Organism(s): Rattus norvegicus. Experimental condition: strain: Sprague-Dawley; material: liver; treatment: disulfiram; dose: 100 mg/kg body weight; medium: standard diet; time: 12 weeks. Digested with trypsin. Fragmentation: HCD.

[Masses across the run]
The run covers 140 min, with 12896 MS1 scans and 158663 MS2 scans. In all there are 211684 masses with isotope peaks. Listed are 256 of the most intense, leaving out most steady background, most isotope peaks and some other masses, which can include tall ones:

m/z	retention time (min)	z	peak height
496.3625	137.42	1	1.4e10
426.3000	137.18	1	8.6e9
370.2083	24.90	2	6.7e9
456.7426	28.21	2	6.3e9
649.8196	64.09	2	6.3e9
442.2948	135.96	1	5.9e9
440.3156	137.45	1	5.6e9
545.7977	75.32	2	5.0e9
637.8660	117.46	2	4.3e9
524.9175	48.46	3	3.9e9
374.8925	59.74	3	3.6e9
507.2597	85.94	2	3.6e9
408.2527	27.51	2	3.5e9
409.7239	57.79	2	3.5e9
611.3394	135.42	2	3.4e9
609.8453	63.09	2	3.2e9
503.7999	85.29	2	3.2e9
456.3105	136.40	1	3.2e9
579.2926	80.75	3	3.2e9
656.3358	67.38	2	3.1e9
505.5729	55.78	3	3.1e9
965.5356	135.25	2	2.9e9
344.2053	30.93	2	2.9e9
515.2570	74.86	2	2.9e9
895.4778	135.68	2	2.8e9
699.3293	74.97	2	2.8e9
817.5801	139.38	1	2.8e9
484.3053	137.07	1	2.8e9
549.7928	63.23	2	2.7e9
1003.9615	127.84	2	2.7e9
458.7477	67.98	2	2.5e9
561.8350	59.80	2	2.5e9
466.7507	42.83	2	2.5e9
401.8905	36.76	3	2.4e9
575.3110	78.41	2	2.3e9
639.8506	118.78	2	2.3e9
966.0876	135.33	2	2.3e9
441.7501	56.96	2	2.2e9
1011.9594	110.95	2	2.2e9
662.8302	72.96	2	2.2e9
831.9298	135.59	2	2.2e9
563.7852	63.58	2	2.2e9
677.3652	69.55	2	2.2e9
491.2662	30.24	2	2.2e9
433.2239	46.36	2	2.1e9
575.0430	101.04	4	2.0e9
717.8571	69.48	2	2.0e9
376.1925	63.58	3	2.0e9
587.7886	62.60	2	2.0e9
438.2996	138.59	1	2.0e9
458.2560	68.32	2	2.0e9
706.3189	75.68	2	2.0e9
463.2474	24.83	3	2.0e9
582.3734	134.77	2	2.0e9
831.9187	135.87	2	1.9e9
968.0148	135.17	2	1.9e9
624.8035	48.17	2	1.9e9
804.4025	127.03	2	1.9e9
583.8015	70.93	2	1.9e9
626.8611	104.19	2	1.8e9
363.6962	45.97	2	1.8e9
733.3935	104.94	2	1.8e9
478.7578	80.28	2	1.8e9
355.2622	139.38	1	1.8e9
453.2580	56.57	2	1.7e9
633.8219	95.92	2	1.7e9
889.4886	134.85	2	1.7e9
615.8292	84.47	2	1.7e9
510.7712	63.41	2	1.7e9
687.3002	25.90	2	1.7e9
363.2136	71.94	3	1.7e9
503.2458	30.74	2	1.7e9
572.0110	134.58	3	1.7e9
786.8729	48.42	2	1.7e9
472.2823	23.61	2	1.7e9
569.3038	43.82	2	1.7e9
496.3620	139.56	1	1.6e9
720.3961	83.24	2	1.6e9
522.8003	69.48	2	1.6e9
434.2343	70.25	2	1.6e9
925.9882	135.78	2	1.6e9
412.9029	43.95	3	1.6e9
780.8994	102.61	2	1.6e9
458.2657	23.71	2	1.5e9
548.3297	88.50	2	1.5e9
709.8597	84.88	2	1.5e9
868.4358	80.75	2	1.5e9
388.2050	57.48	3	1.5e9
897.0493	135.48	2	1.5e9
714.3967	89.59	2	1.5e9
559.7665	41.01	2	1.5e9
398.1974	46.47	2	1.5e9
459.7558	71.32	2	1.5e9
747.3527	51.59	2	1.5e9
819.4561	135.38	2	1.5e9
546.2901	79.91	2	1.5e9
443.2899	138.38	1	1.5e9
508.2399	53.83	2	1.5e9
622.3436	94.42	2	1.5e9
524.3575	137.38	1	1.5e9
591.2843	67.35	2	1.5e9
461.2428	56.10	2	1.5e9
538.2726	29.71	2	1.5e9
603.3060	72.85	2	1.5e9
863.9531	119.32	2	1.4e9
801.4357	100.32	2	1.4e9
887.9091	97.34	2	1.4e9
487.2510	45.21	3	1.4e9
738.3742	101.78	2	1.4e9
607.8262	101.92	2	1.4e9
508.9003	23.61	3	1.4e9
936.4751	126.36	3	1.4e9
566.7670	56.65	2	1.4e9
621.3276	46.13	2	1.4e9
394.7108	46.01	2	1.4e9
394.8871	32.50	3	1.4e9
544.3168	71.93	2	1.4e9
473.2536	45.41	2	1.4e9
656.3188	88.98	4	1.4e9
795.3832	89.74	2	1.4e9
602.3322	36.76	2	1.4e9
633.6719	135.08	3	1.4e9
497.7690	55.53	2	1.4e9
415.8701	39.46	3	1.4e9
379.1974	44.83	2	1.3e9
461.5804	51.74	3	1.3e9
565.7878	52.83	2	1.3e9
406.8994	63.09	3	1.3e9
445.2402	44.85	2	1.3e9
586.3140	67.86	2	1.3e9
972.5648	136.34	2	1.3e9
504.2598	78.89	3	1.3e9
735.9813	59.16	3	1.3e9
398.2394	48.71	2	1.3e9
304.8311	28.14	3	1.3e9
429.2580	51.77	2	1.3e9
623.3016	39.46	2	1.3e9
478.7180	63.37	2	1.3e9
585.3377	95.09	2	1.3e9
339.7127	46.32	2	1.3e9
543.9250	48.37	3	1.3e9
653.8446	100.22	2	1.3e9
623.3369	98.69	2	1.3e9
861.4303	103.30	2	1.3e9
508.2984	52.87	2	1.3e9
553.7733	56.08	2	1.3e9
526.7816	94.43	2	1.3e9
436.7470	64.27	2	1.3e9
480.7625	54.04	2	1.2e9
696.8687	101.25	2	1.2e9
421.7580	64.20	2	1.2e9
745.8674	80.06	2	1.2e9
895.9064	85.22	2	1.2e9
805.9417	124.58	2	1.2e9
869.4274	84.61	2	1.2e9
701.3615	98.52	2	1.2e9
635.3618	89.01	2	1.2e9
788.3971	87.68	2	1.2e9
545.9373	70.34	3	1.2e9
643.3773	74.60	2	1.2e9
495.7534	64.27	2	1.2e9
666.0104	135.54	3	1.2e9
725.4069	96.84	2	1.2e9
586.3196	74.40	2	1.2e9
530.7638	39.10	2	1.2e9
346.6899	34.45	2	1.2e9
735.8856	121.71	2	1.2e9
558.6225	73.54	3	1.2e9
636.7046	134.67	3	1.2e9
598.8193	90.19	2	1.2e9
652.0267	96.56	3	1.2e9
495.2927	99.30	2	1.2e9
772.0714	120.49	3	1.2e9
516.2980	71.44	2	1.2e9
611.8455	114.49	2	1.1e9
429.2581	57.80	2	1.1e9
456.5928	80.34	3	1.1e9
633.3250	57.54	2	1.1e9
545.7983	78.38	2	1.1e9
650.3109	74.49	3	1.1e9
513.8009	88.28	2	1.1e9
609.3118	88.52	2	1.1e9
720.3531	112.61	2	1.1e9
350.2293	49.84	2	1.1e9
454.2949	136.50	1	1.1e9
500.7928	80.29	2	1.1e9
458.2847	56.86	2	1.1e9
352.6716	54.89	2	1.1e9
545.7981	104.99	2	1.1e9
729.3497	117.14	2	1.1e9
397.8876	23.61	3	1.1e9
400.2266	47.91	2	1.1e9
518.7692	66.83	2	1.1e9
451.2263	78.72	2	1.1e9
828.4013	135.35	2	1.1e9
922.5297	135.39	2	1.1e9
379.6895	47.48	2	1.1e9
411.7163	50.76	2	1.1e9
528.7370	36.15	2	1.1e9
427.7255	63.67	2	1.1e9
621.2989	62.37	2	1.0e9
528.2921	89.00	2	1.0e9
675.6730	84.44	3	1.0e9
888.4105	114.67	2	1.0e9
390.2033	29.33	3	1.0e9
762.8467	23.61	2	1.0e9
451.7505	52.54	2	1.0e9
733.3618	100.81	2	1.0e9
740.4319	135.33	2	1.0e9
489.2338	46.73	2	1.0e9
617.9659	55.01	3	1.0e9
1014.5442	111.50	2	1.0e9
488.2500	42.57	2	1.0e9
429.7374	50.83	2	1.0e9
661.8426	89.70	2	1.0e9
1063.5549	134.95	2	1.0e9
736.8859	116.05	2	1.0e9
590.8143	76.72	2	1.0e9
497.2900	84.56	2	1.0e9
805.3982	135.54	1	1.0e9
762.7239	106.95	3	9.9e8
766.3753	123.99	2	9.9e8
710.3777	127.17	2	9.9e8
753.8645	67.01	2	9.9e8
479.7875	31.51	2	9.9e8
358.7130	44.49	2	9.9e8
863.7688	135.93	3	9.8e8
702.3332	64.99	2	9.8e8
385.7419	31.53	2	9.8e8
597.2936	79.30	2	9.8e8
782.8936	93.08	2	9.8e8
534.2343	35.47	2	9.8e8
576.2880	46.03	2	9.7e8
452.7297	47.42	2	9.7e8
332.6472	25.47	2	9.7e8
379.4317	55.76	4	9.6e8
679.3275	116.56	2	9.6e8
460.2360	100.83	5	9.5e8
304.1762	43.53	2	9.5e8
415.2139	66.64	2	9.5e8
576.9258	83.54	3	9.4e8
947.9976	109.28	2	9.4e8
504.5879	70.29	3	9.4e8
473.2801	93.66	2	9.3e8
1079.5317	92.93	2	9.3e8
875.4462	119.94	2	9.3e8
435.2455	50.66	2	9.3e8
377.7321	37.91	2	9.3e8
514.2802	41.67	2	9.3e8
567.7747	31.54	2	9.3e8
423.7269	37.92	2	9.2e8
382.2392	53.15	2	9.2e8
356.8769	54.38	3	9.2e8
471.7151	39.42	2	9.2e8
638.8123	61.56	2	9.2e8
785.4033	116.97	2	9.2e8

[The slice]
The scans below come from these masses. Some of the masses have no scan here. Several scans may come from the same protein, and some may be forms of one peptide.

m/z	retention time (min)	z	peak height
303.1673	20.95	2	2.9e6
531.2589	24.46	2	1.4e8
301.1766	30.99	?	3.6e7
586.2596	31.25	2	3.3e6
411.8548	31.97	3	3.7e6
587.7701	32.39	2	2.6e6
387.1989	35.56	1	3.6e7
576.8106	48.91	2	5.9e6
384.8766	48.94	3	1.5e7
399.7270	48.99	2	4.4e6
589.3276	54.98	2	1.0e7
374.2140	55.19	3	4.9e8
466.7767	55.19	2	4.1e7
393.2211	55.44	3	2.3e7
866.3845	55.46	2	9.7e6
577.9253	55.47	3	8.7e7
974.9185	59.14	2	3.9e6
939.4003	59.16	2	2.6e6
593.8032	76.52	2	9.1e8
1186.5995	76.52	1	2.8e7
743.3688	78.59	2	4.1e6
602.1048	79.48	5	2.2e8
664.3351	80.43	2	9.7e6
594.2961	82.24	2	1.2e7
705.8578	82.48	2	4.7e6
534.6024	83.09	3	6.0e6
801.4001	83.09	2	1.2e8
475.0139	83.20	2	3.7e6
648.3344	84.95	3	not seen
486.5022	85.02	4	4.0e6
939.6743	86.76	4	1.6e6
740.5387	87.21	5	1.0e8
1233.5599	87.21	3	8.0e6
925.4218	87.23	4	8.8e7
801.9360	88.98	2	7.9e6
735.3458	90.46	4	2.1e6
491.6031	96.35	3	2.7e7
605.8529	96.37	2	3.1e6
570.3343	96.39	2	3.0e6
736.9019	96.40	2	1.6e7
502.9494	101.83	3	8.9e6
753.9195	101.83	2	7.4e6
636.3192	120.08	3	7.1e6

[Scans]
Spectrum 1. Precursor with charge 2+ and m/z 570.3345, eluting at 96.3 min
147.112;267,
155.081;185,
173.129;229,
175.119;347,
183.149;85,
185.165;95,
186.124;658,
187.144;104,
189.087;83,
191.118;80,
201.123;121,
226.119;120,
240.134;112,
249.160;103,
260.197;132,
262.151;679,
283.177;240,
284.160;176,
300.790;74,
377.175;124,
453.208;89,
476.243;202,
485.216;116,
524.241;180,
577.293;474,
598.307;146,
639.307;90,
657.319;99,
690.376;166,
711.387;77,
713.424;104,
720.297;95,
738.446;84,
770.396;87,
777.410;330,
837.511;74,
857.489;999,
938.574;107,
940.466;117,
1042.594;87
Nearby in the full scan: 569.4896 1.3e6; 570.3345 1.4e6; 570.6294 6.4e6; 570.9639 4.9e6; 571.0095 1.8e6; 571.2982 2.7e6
Leading candidate: PGKPLNC(cam)IIK
Estimated probability: 99%
Fragment ions: 147.11 is y1; 260.20 is y2; 857.49 is y7; 155.08 is b2; 283.18 is b3; 485.22 is internal PLNC(cam); 711.39 is internal PLNC(cam)II

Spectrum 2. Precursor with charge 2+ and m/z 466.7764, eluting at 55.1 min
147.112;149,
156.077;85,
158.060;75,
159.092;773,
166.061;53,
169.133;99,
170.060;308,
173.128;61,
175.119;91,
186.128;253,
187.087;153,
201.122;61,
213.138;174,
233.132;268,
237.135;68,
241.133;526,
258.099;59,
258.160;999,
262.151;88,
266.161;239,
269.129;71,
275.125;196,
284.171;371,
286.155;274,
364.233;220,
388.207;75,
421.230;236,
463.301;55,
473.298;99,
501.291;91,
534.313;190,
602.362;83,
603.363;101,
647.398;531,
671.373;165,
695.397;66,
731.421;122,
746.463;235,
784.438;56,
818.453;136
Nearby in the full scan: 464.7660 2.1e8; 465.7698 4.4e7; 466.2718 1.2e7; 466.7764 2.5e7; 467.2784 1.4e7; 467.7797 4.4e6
Leading candidate: WVILHHK
Estimated probability: 99%
Fragment ions: 147.11 is y1; 284.17 is y2; 421.23 is y3; 534.31 is y4; 647.40 is y5; 746.46 is y6; 286.16 is b2; 266.16 is y2-H2O; 258.16 is a2; 275.13 is internal HH; 364.23 is internal ILH; 388.21 is internal LHH; 463.30 is internal VILH; 501.29 is internal ILHH; 159.09 is immonium W

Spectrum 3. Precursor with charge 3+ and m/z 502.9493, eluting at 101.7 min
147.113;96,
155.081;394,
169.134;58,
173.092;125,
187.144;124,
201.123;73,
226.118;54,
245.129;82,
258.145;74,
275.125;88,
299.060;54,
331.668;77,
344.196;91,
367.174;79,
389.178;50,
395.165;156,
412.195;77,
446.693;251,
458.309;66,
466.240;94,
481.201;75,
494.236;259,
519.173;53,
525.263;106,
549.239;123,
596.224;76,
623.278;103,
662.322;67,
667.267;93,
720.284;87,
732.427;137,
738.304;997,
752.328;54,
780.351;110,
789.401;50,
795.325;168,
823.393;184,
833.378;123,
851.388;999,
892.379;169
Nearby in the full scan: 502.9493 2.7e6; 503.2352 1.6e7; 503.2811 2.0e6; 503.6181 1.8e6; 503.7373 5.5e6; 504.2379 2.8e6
Leading candidate: QPEAVHLLDMILK
Estimated probability: 90%
Fragment ions: 147.11 is y1; 187.14 is y3(2+); 732.43 is y6; 226.12 is b2; 525.26 is b5; 662.32 is b6; 331.67 is b6(2+)

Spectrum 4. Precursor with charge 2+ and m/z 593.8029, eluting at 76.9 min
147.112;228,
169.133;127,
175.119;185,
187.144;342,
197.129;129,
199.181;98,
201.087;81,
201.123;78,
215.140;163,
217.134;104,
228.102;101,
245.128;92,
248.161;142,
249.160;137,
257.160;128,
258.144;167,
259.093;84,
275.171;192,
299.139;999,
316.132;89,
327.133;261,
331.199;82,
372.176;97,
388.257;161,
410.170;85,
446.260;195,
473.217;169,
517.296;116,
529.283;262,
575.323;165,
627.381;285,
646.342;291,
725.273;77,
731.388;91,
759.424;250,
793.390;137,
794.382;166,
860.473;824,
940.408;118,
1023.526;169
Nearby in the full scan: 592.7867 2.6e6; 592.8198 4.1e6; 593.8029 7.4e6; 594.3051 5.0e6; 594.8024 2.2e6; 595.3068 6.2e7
Leading candidate: YYTLEEIQK
Estimated probability: 99%
Fragment ions: 147.11 is y1; 275.17 is y2; 388.26 is y3; 517.30 is y4; 646.34 is y5; 759.42 is y6; 860.47 is y7; 1023.53 is y8; 327.13 is b2; 257.16 is y2-H2O; 258.14 is y2-NH3; 410.17 is b3-H2O; 299.14 is a2; 187.14 is internal TL-CO; 197.13 is internal TL-H2O; 215.14 is internal TL; 259.09 is internal EE; 372.18 is internal LEE

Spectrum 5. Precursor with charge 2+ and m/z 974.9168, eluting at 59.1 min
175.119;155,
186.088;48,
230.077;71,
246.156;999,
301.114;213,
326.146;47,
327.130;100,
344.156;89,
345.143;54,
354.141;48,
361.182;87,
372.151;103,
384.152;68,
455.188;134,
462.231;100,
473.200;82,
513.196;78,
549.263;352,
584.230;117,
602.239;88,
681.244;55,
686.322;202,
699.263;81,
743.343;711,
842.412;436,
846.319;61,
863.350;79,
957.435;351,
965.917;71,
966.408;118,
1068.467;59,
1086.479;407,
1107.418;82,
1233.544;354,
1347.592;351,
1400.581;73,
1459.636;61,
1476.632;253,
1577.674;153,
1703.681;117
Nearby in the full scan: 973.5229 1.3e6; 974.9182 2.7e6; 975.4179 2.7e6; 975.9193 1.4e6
Leading candidate: AGGDATENFEDVGHSTDAR
Estimated probability: 99%
Fragment ions: 175.12 is y1; 246.16 is y2; 361.18 is y3; 462.23 is y4; 549.26 is y5; 686.32 is y6; 743.34 is y7; 842.41 is y8; 957.44 is y9; 1086.48 is y10; 1233.54 is y11; 1347.59 is y12; 1476.63 is y13; 1577.67 is y14; 186.09 is b3; 301.11 is b4; 372.15 is b5; 473.20 is b6; 602.24 is b7; 863.35 is b9; 1107.42 is b11; 1400.58 is b14; 1703.68 is b17; 344.16 is y3-NH3; 1068.47 is y10-H2O; 354.14 is b5-H2O; 455.19 is b6-H2O; 584.23 is b7-H2O; 699.26 is b8-NH3; 846.32 is b9-NH3; 965.92 is parent-H2O(2+); 966.41 is parent-NH3(2+); 230.08 is internal GGD; 326.15 is internal HST; 327.13 is internal TEN-H2O; 345.14 is internal TEN

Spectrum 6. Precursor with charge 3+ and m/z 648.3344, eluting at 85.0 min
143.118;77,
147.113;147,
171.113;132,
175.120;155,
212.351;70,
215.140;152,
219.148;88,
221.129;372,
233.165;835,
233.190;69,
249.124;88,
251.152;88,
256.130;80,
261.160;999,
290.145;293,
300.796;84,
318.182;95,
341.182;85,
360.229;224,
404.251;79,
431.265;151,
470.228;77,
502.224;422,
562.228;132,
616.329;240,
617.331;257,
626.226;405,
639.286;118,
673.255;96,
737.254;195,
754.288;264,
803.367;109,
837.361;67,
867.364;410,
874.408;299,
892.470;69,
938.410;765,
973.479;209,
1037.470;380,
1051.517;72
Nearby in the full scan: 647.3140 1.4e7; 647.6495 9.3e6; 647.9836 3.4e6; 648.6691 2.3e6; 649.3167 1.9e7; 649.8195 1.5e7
Leading candidate: ELSK(cam)TYIIGELHPDDR
Estimated probability: 30%
Fragment ions: 175.12 is y1; 290.15 is y2; 502.22 is y4; 639.29 is y5; 1051.52 is y9; 616.33 is b5; 892.47 is b7; 215.14 is a2

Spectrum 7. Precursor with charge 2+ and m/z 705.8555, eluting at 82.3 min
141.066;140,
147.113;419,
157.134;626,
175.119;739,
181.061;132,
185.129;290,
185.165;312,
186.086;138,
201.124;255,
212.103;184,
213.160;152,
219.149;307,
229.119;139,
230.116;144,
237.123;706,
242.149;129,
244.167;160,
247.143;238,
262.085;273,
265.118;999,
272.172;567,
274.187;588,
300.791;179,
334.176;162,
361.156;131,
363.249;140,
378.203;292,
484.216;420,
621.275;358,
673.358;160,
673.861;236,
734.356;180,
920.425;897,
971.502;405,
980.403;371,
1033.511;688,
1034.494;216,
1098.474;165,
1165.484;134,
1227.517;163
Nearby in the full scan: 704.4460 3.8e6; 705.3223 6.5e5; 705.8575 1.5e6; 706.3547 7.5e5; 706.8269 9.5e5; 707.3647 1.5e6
Leading candidate: TYIIGELHPD(-h2o)DR
Estimated probability: 45%
Not ruled out: TYIIGELHPDD(-h2o)R (prob. 45%)
The peaks do not settle the modification site.
Fragment ions, assuming the first: 175.12 is y1; 484.22 is y4; 621.28 is y5; 734.36 is y6; 920.43 is y8; 1033.51 is y9; 265.12 is b2; 378.20 is b3; 237.12 is a2

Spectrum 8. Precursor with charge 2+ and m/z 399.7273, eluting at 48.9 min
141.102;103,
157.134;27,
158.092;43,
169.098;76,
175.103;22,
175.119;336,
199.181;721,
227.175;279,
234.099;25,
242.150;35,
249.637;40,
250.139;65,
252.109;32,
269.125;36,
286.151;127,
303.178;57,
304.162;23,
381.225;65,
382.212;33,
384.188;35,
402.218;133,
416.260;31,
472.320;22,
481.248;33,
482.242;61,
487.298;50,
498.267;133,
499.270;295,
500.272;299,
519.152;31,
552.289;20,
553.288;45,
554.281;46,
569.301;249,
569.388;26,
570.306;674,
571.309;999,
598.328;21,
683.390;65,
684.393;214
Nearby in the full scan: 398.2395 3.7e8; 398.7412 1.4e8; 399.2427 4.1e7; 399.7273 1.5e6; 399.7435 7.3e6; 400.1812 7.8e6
Leading candidate: (pyro)-QLSALGAR
Estimated probability: 90%
Fragment ions: 175.12 is y1; 303.18 is y3; 416.26 is y4; 487.30 is y5; 158.09 is y1-NH3; 286.15 is y3-NH3

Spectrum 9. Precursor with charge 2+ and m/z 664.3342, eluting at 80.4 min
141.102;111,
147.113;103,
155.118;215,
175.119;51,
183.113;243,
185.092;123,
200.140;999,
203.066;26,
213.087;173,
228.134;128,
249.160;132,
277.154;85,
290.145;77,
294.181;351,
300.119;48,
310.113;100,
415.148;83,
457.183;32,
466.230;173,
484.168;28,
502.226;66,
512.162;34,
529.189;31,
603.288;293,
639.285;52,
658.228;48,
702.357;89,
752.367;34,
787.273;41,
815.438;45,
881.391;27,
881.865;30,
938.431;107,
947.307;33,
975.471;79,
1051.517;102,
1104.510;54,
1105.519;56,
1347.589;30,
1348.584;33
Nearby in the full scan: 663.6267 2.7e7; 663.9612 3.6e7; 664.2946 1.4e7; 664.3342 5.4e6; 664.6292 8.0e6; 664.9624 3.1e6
Leading candidate: YIIGELHPDDR
Estimated probability: 99%
Fragment ions: 175.12 is y1; 290.15 is y2; 502.23 is y4; 639.29 is y5; 752.37 is y6; 938.43 is y8; 1051.52 is y9; 277.15 is b2; 249.16 is a2

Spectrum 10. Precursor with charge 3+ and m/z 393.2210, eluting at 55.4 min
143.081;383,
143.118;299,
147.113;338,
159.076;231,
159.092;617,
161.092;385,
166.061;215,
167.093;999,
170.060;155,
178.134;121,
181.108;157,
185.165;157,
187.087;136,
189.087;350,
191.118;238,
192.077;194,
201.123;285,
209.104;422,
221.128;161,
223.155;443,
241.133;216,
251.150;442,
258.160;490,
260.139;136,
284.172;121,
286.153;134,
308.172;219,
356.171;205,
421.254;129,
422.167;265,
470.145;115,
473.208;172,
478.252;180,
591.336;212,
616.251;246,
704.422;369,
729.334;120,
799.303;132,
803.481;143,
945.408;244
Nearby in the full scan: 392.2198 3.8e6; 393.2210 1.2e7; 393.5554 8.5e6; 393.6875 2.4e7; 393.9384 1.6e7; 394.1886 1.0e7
Leading candidate: STWVILH(cam)HK
Estimated probability: 75%
Fragment ions: 147.11 is y1; 284.17 is y2; 478.25 is y3; 591.34 is y4; 704.42 is y5; 803.48 is y6; 189.09 is b2; 161.09 is a2; 421.25 is internal ILH(cam); 159.09 is immonium W

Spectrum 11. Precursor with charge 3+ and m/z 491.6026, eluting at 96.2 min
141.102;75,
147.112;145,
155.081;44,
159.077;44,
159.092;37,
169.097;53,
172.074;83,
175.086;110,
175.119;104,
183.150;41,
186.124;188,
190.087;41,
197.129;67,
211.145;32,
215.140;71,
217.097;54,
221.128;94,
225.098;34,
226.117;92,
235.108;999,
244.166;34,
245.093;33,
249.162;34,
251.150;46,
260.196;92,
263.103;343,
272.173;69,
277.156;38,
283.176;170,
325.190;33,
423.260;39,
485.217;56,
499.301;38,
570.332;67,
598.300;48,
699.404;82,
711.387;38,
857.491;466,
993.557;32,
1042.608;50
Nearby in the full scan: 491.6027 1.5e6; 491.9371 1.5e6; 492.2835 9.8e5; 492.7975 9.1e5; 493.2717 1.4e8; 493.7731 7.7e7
Compared with scan 1, this peptide measures about 333.13 Da heavier. The two peak together, so the shorter may have broken off the longer in the ion source. Shared peaks include scan 1's y1, y2 and y7.
Leading candidate: DFAPGKPLNC(cam)IIK
Estimated probability: 99%
Fragment ions: 147.11 is y1; 260.20 is y2; 857.49 is y7; 1042.61 is y9; 570.33 is y10(2+); 263.10 is b2; 245.09 is b2-H2O; 598.30 is b6-H2O; 235.11 is a2; 141.10 is internal AP-CO; 155.08 is internal PG; 169.10 is internal AP; 183.15 is internal PL-CO; 186.12 is internal GK; 211.15 is internal PL; 226.12 is internal APG; 283.18 is internal PGK; 485.22 is internal PLNC(cam); 711.39 is internal PLNC(cam)II

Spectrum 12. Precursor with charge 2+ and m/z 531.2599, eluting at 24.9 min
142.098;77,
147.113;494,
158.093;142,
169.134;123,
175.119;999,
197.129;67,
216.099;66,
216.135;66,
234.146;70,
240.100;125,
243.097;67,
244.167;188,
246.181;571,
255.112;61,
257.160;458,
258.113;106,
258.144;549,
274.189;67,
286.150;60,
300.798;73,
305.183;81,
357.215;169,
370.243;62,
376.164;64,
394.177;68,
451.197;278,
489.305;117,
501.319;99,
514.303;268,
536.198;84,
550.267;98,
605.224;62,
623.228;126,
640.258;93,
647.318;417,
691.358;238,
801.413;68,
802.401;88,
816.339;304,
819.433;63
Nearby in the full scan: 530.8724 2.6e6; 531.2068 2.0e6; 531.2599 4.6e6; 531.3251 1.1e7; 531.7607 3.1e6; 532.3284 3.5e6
Leading candidate: (ac)-AEQSDKDVK
Estimated probability: 99%
Fragment ions: 147.11 is y1; 246.18 is y2; 489.31 is y4; 691.36 is y6; 819.43 is y7; 243.10 is b2; 816.34 is b7; 801.41 is y7-H2O; 802.40 is y7-NH3
Probably co-isolated: KSC(cam)C(cam)SC(cam)C(cam)PVGC(cam)SK [z=3] - 216.14 is b2; 234.15 is y2; 376.16 is b3; 394.18 is y3; 451.20 is y4; 536.20 is b4; 550.27 is y5; 623.23 is b5; 647.32 is y6

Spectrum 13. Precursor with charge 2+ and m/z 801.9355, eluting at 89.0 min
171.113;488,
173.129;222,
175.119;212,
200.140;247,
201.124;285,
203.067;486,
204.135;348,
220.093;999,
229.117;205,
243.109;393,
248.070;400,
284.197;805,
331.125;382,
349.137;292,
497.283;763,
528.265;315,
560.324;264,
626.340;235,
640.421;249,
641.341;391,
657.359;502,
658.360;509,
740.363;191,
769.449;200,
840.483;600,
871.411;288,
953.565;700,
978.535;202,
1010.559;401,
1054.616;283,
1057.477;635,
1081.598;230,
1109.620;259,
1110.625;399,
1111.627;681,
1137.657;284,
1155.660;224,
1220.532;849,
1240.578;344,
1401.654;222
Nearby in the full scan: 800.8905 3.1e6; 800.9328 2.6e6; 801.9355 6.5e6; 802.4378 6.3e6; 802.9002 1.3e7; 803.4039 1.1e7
Leading candidate: IAKPSETLITTVESN
Estimated probability: 99%
Fragment ions: 220.09 is y2; 349.14 is y3; 840.48 is b8; 953.57 is b9; 1054.62 is b10; 1155.66 is b11; 203.07 is y2-NH3; 331.13 is y3-H2O; 1137.66 is b11-H2O; 528.27 is internal PSETL

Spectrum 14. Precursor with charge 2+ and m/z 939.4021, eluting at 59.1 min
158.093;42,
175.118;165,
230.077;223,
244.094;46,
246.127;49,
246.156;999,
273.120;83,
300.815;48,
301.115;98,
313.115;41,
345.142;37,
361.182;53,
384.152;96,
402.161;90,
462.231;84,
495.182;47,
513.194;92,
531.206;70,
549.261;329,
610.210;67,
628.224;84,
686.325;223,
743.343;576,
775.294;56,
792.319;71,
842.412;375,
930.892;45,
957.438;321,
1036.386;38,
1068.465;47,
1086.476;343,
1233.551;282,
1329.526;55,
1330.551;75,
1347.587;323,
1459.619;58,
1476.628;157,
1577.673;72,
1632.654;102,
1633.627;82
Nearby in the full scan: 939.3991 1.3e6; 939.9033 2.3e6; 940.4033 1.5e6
Compared with scan 5, the neutral mass is about 71.03 Da lighter. The two peak together, so the shorter may have broken off the longer in the ion source. The peaks in common include scan 5's y7, y8, y9, y10, y11, y12, y13 and y14. Shifted by that mass: scan 5's b4 to 230.08 (b3 here), b5 to 301.12 (b4 here), b6 to 402.16 (b5 here), b7 to 531.21 (b6 here), b9 to 792.32 (b8 here).
Leading candidate: GGDATENFEDVGHSTDAR
Estimated probability: 99%
Fragment ions: 175.12 is y1; 246.16 is y2; 361.18 is y3; 462.23 is y4; 549.26 is y5; 686.33 is y6; 743.34 is y7; 842.41 is y8; 957.44 is y9; 1086.48 is y10; 1233.55 is y11; 1347.59 is y12; 1476.63 is y13; 1577.67 is y14; 230.08 is b3; 301.12 is b4; 402.16 is b5; 531.21 is b6; 792.32 is b8; 1036.39 is b10; 1329.53 is b13; 1632.65 is b16; 158.09 is y1-NH3; 1068.47 is y10-H2O; 1330.55 is y12-NH3; 1459.62 is y13-NH3; 384.15 is b5-H2O; 513.19 is b6-H2O; 628.22 is b7-NH3; 775.29 is b8-NH3; 273.12 is a4; 930.89 is parent-NH3(2+); 244.09 is internal EN; 345.14 is internal TEN

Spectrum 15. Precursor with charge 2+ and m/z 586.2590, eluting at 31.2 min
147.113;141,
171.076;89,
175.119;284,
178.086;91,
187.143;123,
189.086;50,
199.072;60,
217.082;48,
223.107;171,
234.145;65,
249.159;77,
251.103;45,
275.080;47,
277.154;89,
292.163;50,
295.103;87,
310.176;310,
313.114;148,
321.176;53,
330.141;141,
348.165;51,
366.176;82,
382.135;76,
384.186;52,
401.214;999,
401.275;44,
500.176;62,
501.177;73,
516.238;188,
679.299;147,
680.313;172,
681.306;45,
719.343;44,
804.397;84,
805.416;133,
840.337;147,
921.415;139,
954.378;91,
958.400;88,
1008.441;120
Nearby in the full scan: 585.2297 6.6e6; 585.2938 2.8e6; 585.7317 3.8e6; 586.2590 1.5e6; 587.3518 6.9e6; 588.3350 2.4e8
Leading candidate: YSSDEDLQSK
Estimated probability: 90%
Fragment ions: 147.11 is y1; 234.15 is y2; 921.42 is y8; 1008.44 is y9; 251.10 is b2; 223.11 is a2

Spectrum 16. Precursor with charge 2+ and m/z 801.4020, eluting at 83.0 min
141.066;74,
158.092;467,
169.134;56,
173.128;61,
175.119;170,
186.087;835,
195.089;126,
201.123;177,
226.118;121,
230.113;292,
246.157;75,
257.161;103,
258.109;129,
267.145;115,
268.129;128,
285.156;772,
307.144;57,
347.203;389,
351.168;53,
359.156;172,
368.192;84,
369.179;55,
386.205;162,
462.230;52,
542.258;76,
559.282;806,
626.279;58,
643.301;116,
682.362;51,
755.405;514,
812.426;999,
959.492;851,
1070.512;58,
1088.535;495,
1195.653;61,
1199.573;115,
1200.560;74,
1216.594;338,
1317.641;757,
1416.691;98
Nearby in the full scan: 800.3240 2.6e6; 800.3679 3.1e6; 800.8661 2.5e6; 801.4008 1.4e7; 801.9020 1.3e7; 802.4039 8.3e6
Leading candidate: NAVTQEFGPVPDTAR
Estimated probability: 99%
Fragment ions: 175.12 is y1; 246.16 is y2; 347.20 is y3; 462.23 is y4; 559.28 is y5; 755.41 is y7; 812.43 is y8; 959.49 is y9; 1088.54 is y10; 1216.59 is y11; 1317.64 is y12; 186.09 is b2; 285.16 is b3; 386.21 is b4; 643.30 is b6; 542.26 is y5-NH3; 1199.57 is y11-NH3; 267.15 is b3-H2O; 268.13 is b3-NH3; 368.19 is b4-H2O; 369.18 is b4-NH3; 626.28 is b6-NH3; 158.09 is a2; 257.16 is a3; 173.13 is internal VT-CO; 201.12 is internal VT; 230.11 is internal TQ; 258.11 is internal QE; 359.16 is internal TQE

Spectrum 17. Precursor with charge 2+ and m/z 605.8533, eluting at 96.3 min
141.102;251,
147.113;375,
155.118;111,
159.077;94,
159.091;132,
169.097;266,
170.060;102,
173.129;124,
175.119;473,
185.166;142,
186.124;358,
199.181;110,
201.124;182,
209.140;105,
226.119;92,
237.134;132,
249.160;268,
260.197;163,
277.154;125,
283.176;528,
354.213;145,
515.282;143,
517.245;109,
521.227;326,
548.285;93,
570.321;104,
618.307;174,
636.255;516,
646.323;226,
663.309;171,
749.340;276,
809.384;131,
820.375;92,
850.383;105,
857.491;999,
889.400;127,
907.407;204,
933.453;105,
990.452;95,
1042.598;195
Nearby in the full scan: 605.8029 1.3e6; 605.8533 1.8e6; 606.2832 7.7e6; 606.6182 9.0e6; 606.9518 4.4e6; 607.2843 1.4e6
Relative to scan 1, this peptide measures about 71.04 Da heavier. The two peak together, so the shorter may have broken off the longer in the ion source. The peaks in common include scan 1's y1, y2 and y7. Moved by the same mass: that scan's b2 to 226.12 (b3 here), b3 to 354.21 (b4 here).
Leading candidate: APGKPLNC(cam)IIK
Estimated probability: 99%
Fragment ions: 147.11 is y1; 260.20 is y2; 857.49 is y7; 1042.60 is y9; 169.10 is b2; 226.12 is b3; 354.21 is b4; 141.10 is a2; 283.18 is internal PGK

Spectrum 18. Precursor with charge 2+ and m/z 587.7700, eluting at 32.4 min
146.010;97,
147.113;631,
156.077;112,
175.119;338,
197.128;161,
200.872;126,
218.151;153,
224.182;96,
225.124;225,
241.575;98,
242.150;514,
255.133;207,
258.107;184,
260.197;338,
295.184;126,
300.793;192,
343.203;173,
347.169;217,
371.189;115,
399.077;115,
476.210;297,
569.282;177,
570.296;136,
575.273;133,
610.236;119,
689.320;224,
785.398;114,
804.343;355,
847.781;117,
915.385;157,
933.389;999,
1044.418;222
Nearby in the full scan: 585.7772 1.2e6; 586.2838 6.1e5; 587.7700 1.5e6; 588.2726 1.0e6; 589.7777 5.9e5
Leading candidate: LQEDNVEGDR
Estimated probability: 99%
Fragment ions: 175.12 is y1; 347.17 is y3; 476.21 is y4; 575.27 is y5; 689.32 is y6; 804.34 is y7; 933.39 is y8; 242.15 is b2; 371.19 is b3; 915.39 is y8-H2O; 1044.42 is y9-NH3; 225.12 is b2-NH3; 343.20 is a3; 258.11 is internal QE

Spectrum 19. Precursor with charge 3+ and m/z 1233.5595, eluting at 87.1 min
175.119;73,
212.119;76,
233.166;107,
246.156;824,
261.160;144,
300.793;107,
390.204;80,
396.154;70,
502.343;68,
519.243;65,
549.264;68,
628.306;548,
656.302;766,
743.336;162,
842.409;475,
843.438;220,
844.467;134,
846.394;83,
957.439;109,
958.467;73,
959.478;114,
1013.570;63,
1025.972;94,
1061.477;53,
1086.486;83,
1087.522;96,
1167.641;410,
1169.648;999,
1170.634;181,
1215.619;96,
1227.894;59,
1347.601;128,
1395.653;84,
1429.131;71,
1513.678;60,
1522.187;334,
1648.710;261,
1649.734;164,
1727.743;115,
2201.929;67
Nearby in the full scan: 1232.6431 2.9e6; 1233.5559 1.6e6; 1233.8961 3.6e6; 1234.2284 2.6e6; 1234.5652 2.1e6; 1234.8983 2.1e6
Compared with scan 5, the neutral mass is about 1749.84 Da heavier. Recurring here: that scan's y1, y2, y5, y7, y8, y9, y10 and y12.
Leading candidate: FLEEHPGGEEVLREQAGGDATENFEDVGHSTDAR
Estimated probability: 90%
Fragment ions: 175.12 is y1; 246.16 is y2; 549.26 is y5; 743.34 is y7; 842.41 is y8; 957.44 is y9; 1086.49 is y10; 1347.60 is y12; 1648.71 is y15; 1522.19 is y29(2+); 261.16 is b2; 390.20 is b3; 519.24 is b4; 656.30 is b5; 1025.97 is b19(2+); 1061.48 is b20(2+); 1429.13 is b26(2+); 1513.68 is y29-NH3(2+); 233.17 is a2; 628.31 is a5; 1227.89 is parent-NH3(3+); 396.15 is internal EEH

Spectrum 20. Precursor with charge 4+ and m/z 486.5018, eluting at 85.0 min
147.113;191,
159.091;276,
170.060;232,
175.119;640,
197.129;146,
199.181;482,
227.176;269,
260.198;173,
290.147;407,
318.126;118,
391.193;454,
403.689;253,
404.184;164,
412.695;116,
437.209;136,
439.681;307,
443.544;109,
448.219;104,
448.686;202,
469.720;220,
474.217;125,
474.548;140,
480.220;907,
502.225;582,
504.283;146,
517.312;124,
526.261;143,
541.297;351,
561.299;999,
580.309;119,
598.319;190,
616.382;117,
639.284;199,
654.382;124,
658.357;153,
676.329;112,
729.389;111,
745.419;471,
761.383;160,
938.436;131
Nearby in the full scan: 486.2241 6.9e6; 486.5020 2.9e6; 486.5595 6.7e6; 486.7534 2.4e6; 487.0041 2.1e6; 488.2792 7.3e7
Leading candidate: (cam)-ELSKTYIIGELHPDDR
Estimated probability: 20%
Not ruled out: ELSK(cam)TYIIGELHPDDR (prob. 15%)
The peaks do not settle the modification site.
Fragment ions, assuming the first: 175.12 is y1; 290.15 is y2; 502.23 is y4; 639.28 is y5; 938.44 is y8; 469.72 is y8(2+); 526.26 is y9(2+); 598.32 is b5-H2O; 761.38 is b6-H2O

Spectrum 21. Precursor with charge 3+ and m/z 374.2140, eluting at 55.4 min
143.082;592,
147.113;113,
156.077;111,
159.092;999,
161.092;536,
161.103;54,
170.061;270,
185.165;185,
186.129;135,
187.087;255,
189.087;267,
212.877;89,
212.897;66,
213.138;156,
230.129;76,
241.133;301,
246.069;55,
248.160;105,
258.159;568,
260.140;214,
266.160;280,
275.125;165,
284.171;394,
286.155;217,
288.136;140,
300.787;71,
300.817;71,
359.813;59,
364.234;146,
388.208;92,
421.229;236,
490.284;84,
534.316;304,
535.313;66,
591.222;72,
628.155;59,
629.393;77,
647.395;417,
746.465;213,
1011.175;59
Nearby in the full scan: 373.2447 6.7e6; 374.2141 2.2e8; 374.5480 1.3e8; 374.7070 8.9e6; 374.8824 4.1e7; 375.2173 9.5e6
Relative to scan 2, this peptide measures about 188.08 Da heavier. The two peak together, so the shorter may have broken off the longer in the ion source. The peaks in common include scan 2's y1, y2, y3, y4, y5 and y6.
Leading candidate: STWVILHHK
Estimated probability: 99%
Fragment ions: 147.11 is y1; 284.17 is y2; 421.23 is y3; 534.32 is y4; 647.40 is y5; 746.47 is y6; 189.09 is b2; 266.16 is y2-H2O; 161.09 is a2; 258.16 is internal WV-CO; 260.14 is internal TW-CO; 275.13 is internal HH; 286.16 is internal WV; 288.14 is internal TW; 364.23 is internal ILH; 388.21 is internal LHH; 159.09 is immonium W

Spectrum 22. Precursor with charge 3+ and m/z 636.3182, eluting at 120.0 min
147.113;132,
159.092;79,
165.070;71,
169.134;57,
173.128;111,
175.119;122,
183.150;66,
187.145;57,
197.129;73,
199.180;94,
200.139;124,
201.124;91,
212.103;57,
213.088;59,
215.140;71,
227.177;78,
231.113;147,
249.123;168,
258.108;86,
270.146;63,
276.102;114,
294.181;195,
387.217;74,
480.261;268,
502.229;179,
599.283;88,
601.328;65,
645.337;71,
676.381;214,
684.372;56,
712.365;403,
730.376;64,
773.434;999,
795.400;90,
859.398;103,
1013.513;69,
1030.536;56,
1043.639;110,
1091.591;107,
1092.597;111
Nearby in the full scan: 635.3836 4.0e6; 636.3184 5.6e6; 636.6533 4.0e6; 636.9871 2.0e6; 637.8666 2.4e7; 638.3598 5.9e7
Leading candidate: EFKDPLM(ox)QEPPVWFK
Estimated probability: 99%
Fragment ions: 147.11 is y1; 294.18 is y2; 480.26 is y3; 676.38 is y5; 773.43 is y6; 387.22 is y6(2+); 1030.54 is y8; 730.38 is b6; 1013.51 is y8-NH3; 502.23 is b4-H2O; 599.28 is b5-H2O; 712.37 is b6-H2O; 859.40 is b7-H2O; 249.12 is a2; 169.13 is internal PV-CO; 197.13 is internal PV; 213.09 is internal DP; 258.11 is internal QE; 276.10 is internal M(ox)Q; 159.09 is immonium W

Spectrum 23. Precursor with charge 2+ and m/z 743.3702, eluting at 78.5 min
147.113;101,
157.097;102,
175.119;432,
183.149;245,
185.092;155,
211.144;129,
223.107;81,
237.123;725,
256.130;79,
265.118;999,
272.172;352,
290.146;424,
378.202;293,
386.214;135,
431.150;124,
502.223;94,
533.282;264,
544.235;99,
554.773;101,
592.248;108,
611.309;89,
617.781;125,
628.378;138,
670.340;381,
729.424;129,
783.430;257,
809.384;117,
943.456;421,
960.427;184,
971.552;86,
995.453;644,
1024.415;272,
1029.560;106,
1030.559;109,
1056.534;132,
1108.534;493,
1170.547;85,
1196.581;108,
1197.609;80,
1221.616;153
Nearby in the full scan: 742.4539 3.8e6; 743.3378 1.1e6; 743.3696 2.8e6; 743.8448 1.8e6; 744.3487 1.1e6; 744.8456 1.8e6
Relative to scan 9, this peptide measures about 158.07 Da heavier. Shared peaks include scan 9's y1, y2 and y4.
Leading candidate: TYIIGELH(cam)PDDR
Estimated probability: 70%
Fragment ions: 175.12 is y1; 290.15 is y2; 502.22 is y4; 809.38 is y6; 995.45 is y8; 1108.53 is y9; 554.77 is y9(2+); 1221.62 is y10; 611.31 is y10(2+); 265.12 is b2; 378.20 is b3; 1196.58 is b10; 237.12 is a2

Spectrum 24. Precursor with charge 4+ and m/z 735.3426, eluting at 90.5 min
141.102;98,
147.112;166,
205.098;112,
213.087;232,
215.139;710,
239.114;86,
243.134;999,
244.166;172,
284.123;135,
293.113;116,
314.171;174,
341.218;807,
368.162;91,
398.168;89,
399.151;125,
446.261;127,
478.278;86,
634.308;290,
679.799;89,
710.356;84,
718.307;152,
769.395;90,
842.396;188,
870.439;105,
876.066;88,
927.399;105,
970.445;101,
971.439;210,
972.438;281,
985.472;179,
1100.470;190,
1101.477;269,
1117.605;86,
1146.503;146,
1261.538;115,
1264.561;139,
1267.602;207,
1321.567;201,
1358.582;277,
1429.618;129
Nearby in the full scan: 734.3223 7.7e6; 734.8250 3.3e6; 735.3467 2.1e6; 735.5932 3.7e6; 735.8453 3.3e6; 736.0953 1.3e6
Leading candidate: LEAPDADELPRSDFDPGQDTYQHPPK
Estimated probability: 90%
Fragment ions: 147.11 is y1; 244.17 is y2; 341.22 is y3; 478.28 is y4; 769.40 is y6; 870.44 is y7; 985.47 is y8; 1267.60 is y11; 634.31 is y11(2+); 1264.56 is y22(2+); 243.13 is b2; 314.17 is b3; 215.14 is a2; 213.09 is internal PD; 284.12 is internal APD; 398.17 is internal DPGQ; 399.15 is internal PDAD

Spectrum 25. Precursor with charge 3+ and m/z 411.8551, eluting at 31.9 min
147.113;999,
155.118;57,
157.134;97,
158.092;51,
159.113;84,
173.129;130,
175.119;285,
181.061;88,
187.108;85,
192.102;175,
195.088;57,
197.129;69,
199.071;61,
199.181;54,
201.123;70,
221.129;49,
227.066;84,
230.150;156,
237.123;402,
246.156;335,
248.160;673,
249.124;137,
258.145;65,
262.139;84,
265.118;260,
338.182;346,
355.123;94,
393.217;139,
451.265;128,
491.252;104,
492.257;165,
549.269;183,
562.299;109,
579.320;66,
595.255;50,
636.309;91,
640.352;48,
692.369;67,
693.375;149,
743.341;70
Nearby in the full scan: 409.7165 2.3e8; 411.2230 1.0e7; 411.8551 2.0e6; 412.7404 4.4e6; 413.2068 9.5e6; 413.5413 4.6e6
Relative to scan 14, the neutral mass is about 644.25 Da lighter. Shared peaks include that scan's y1, y2, y5 and y7.
Leading candidate: FEDVGHSTDAR
Estimated probability: 80%
Fragment ions: 175.12 is y1; 246.16 is y2; 549.27 is y5; 743.34 is y7; 158.09 is y1-NH3; 249.12 is a2

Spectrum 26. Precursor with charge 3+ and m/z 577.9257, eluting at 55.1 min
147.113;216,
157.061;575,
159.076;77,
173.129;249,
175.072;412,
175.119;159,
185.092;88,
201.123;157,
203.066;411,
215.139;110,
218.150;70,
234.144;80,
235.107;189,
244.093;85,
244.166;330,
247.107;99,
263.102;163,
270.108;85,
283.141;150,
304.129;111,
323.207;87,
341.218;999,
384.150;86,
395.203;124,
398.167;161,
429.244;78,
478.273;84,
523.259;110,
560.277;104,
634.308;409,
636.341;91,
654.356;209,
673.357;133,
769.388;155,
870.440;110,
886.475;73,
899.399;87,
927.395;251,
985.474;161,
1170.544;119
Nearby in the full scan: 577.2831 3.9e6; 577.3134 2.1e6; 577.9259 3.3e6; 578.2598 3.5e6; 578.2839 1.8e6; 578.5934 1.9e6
Relative to scan 24, the neutral mass is about 1206.59 Da lighter. Recurring here: scan 24's y1, y2, y3, y4, y6, y7, y8 and y11(2+).
Leading candidate: SDFDPGQDTYQHPPK
Estimated probability: 99%
Fragment ions: 147.11 is y1; 244.17 is y2; 341.22 is y3; 478.27 is y4; 769.39 is y6; 870.44 is y7; 985.47 is y8; 1170.54 is y10; 634.31 is y11(2+); 203.07 is b2; 323.21 is y3-H2O; 175.07 is a2; 235.11 is internal DF-CO; 244.09 is internal QD; 263.10 is internal DF; 270.11 is internal DPG; 283.14 is internal PGQ; 398.17 is internal DPGQ

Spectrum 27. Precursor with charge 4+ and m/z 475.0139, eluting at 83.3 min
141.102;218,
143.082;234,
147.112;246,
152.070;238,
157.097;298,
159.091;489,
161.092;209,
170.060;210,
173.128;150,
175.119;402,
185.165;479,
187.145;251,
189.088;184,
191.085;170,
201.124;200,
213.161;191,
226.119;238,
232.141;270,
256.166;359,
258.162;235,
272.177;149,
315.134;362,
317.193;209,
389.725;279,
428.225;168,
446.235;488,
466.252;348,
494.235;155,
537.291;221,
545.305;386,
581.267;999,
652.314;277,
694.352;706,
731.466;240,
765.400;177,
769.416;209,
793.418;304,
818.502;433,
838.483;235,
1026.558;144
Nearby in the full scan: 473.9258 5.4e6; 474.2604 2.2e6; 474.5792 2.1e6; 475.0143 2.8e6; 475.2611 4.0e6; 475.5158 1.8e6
Leading candidate: unidentified

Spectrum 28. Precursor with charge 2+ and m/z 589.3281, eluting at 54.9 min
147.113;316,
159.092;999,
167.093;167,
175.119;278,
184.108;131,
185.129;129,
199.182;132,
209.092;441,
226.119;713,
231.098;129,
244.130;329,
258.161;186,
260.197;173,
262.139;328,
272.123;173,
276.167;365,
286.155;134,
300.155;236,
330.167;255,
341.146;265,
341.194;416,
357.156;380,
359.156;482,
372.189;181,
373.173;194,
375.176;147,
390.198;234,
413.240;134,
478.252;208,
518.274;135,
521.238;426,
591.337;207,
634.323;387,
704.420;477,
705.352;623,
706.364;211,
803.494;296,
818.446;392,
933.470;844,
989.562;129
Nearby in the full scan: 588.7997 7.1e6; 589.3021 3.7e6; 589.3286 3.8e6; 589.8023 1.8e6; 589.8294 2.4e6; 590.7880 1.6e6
Compared with scan 21, the neutral mass is about 57.02 Da heavier. Recurring here: scan 21's y1. Shifted by that mass: scan 21's y2 to 341.19, y3 to 478.25, y4 to 591.34, y5 to 704.42, y6 to 803.49.
Leading candidate: STWVILHH(cam)K
Estimated probability: 75%
Fragment ions: 147.11 is y1; 341.19 is y2; 478.25 is y3; 591.34 is y4; 704.42 is y5; 803.49 is y6; 989.56 is y7; 357.16 is b3-H2O; 159.09 is immonium W

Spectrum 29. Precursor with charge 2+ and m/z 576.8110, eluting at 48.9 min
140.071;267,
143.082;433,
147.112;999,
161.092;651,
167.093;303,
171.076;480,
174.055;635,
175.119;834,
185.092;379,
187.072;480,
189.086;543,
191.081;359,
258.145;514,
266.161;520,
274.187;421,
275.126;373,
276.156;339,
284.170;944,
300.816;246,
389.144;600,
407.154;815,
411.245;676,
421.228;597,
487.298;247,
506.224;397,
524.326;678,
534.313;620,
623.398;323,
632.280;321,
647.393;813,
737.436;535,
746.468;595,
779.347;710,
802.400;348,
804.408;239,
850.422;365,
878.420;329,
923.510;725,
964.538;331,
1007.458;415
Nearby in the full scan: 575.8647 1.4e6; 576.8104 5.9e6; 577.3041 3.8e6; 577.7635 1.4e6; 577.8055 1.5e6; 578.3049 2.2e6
Compared with scan 21, this peptide measures about 31.99 Da heavier. Shared peaks include that scan's b2, y1, y2, y3, y4, y5 and y6.
Leading candidate: STW(diox)VILHHK
Estimated probability: 90%
Fragment ions: 147.11 is y1; 284.17 is y2; 421.23 is y3; 534.31 is y4; 647.39 is y5; 746.47 is y6; 964.54 is y7; 189.09 is b2; 407.15 is b3; 506.22 is b4; 266.16 is y2-H2O; 171.08 is b2-H2O; 389.14 is b3-H2O; 161.09 is a2; 275.13 is internal HH

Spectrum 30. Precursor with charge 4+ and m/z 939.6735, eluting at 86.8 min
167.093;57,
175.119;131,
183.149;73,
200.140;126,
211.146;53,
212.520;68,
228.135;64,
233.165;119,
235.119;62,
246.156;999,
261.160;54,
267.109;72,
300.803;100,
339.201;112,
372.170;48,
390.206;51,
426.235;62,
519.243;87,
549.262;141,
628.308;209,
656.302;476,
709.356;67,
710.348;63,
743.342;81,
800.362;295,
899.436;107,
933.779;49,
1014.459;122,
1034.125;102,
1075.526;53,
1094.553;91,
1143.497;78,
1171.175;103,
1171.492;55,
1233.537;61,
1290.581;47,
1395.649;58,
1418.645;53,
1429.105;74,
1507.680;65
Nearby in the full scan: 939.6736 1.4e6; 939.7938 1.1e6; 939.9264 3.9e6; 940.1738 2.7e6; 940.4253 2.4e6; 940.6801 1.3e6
Leading candidate: FLEEHPGGEEVLREQAGGDATENFEDVGH(cam)STDAR
Estimated probability: 40%
Fragment ions: 175.12 is y1; 246.16 is y2; 549.26 is y5; 743.34 is y6; 372.17 is y6(2+); 800.36 is y7; 899.44 is y8; 1014.46 is y9; 1143.50 is y10; 1290.58 is y11; 1034.13 is y29(3+); 261.16 is b2; 390.21 is b3; 519.24 is b4; 656.30 is b5; 233.17 is a2; 628.31 is a5; 235.12 is internal HP; 267.11 is internal EH

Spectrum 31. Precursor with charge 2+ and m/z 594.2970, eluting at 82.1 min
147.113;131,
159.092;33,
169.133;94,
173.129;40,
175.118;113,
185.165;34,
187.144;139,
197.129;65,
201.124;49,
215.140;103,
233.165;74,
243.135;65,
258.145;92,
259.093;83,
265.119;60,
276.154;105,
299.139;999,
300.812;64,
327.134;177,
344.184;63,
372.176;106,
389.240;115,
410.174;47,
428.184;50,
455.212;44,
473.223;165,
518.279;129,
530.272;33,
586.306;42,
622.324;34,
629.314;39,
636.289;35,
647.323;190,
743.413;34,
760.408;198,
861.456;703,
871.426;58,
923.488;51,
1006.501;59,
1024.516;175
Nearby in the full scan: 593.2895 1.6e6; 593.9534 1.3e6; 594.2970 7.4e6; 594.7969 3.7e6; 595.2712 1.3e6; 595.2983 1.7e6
Against scan 4, the neutral mass is about 0.99 Da heavier. Recurring here: that scan's b2 and y1. Shifted by that mass: scan 4's y2 to 276.15, y3 to 389.24, y4 to 518.28, y5 to 647.32, y6 to 760.41.
Leading candidate: YYTLEEIQ(deam)K
Estimated probability: 99%
Fragment ions: 147.11 is y1; 276.15 is y2; 389.24 is y3; 518.28 is y4; 647.32 is y5; 760.41 is y6; 861.46 is y7; 1024.52 is y8; 327.13 is b2; 428.18 is b3; 258.15 is y2-H2O; 629.31 is y5-H2O; 1006.50 is y8-H2O; 410.17 is b3-H2O; 299.14 is a2; 187.14 is internal TL-CO; 197.13 is internal TL-H2O; 215.14 is internal TL; 243.14 is internal LE; 259.09 is internal EE; 265.12 is internal YT; 344.18 is internal TLE; 372.18 is internal LEE; 473.22 is internal TLEE

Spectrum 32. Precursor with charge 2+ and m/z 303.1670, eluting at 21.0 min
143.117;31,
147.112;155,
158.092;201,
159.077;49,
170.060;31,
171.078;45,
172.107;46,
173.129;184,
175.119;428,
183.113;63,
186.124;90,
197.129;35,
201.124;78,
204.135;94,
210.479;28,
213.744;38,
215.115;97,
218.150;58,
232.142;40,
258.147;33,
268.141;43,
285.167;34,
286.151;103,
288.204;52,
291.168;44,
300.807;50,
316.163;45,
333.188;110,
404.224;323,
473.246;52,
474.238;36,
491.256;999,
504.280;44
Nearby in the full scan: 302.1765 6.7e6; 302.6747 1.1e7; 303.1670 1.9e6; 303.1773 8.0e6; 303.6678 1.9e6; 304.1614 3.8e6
Leading candidate: no reliable match

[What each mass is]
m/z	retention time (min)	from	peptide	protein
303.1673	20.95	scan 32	no label	-
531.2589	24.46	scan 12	(ac)-AEQSDKDVK	Cyb5a
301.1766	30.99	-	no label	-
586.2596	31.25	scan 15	YSSDEDLQSK	Aif1
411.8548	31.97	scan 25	FEDVGHSTDAR (uncertain)	Cyb5a, if the peptide is right
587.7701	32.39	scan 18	LQEDNVEGDR	Nup205
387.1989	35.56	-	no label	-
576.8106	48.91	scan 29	STW(diox)VILHHK	Cyb5a
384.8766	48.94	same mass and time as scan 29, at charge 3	STW(diox)VILHHK	Cyb5a
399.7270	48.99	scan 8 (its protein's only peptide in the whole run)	(pyro)-QLSALGAR	Lhx1 (or a close relative) (rests on one peptide)
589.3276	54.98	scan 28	STWVILHH(cam)K (uncertain)	Cyb5a, if the peptide is right
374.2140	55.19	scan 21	STWVILHHK	Cyb5a
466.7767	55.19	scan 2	WVILHHK	Cyb5a
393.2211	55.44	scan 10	STWVILH(cam)HK (uncertain)	Cyb5a, if the peptide is right
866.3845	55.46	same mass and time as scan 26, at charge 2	SDFDPGQDTYQHPPK	Aco2
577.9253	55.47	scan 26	SDFDPGQDTYQHPPK	Aco2
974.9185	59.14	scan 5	AGGDATENFEDVGHSTDAR	Cyb5a
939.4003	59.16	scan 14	GGDATENFEDVGHSTDAR	Cyb5a
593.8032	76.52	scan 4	YYTLEEIQK	Cyb5a
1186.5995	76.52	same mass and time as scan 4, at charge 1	YYTLEEIQK	Cyb5a
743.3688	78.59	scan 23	TYIIGELH(cam)PDDR (uncertain)	Cyb5a, if the peptide is right
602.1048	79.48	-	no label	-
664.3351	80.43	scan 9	YIIGELHPDDR	Cyb5a
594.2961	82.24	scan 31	YYTLEEIQ(deam)K	Cyb5a
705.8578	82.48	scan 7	TYIIGELHPD(-h2o)DR (site uncertain)	Cyb5a
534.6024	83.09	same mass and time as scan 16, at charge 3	NAVTQEFGPVPDTAR	Aco2
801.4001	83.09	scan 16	NAVTQEFGPVPDTAR	Aco2
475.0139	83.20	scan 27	no label	-
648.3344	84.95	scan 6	ELSK(cam)TYIIGELHPDDR (only a guess)	Cyb5a, if the peptide is right
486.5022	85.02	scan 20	(cam)-ELSKTYIIGELHPDDR (only a guess)	Cyb5a, if the peptide is right
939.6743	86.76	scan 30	FLEEHPGGEEVLREQAGGDATENFEDVGH(cam)STDAR (only a guess)	Cyb5a, if the peptide is right
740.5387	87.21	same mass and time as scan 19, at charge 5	FLEEHPGGEEVLREQAGGDATENFEDVGHSTDAR	Cyb5a
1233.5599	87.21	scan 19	FLEEHPGGEEVLREQAGGDATENFEDVGHSTDAR	Cyb5a
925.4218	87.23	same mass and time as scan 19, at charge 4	FLEEHPGGEEVLREQAGGDATENFEDVGHSTDAR	Cyb5a
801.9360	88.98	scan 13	IAKPSETLITTVESN	Cyb5a
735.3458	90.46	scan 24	LEAPDADELPRSDFDPGQDTYQHPPK	Aco2
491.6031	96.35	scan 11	DFAPGKPLNC(cam)IIK	Aco2
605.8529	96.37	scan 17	APGKPLNC(cam)IIK	Aco2
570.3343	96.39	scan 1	PGKPLNC(cam)IIK	Aco2
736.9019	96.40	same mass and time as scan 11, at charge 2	DFAPGKPLNC(cam)IIK	Aco2
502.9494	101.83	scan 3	QPEAVHLLDMILK	Nup205
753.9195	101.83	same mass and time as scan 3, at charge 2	QPEAVHLLDMILK	Nup205
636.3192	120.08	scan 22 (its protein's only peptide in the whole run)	EFKDPLM(ox)QEPPVWFK	Tmem97 (rests on one peptide)

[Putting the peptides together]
- Scans 1, 11, 16, 17, 24 and 26: 6 peptides of Aconitate hydratase, mitochondrial (Aco2, Q9ER34). These scans cover residues 524-549, 634-648 and 731-743 of its 780 residues.
- Scans 2, 4, 5, 7, 9, 12, 13, 14, 19, 21, 29 and 31: 10 peptides of Cytochrome b5 (Cyb5a, P00173). These scans cover residues 2-19, 25-33, 40-73, 78-89 and 92-106 of its 134 residues. Scans 6, 10, 20, 23, 25, 28 and 30 may belong here too.
- Scans 3 and 18: 2 peptides of Nucleoporin 205 (Nup205, A0A8I5ZJ67). These scans cover residues 73-85 and 1774-1783 of its 2049 residues.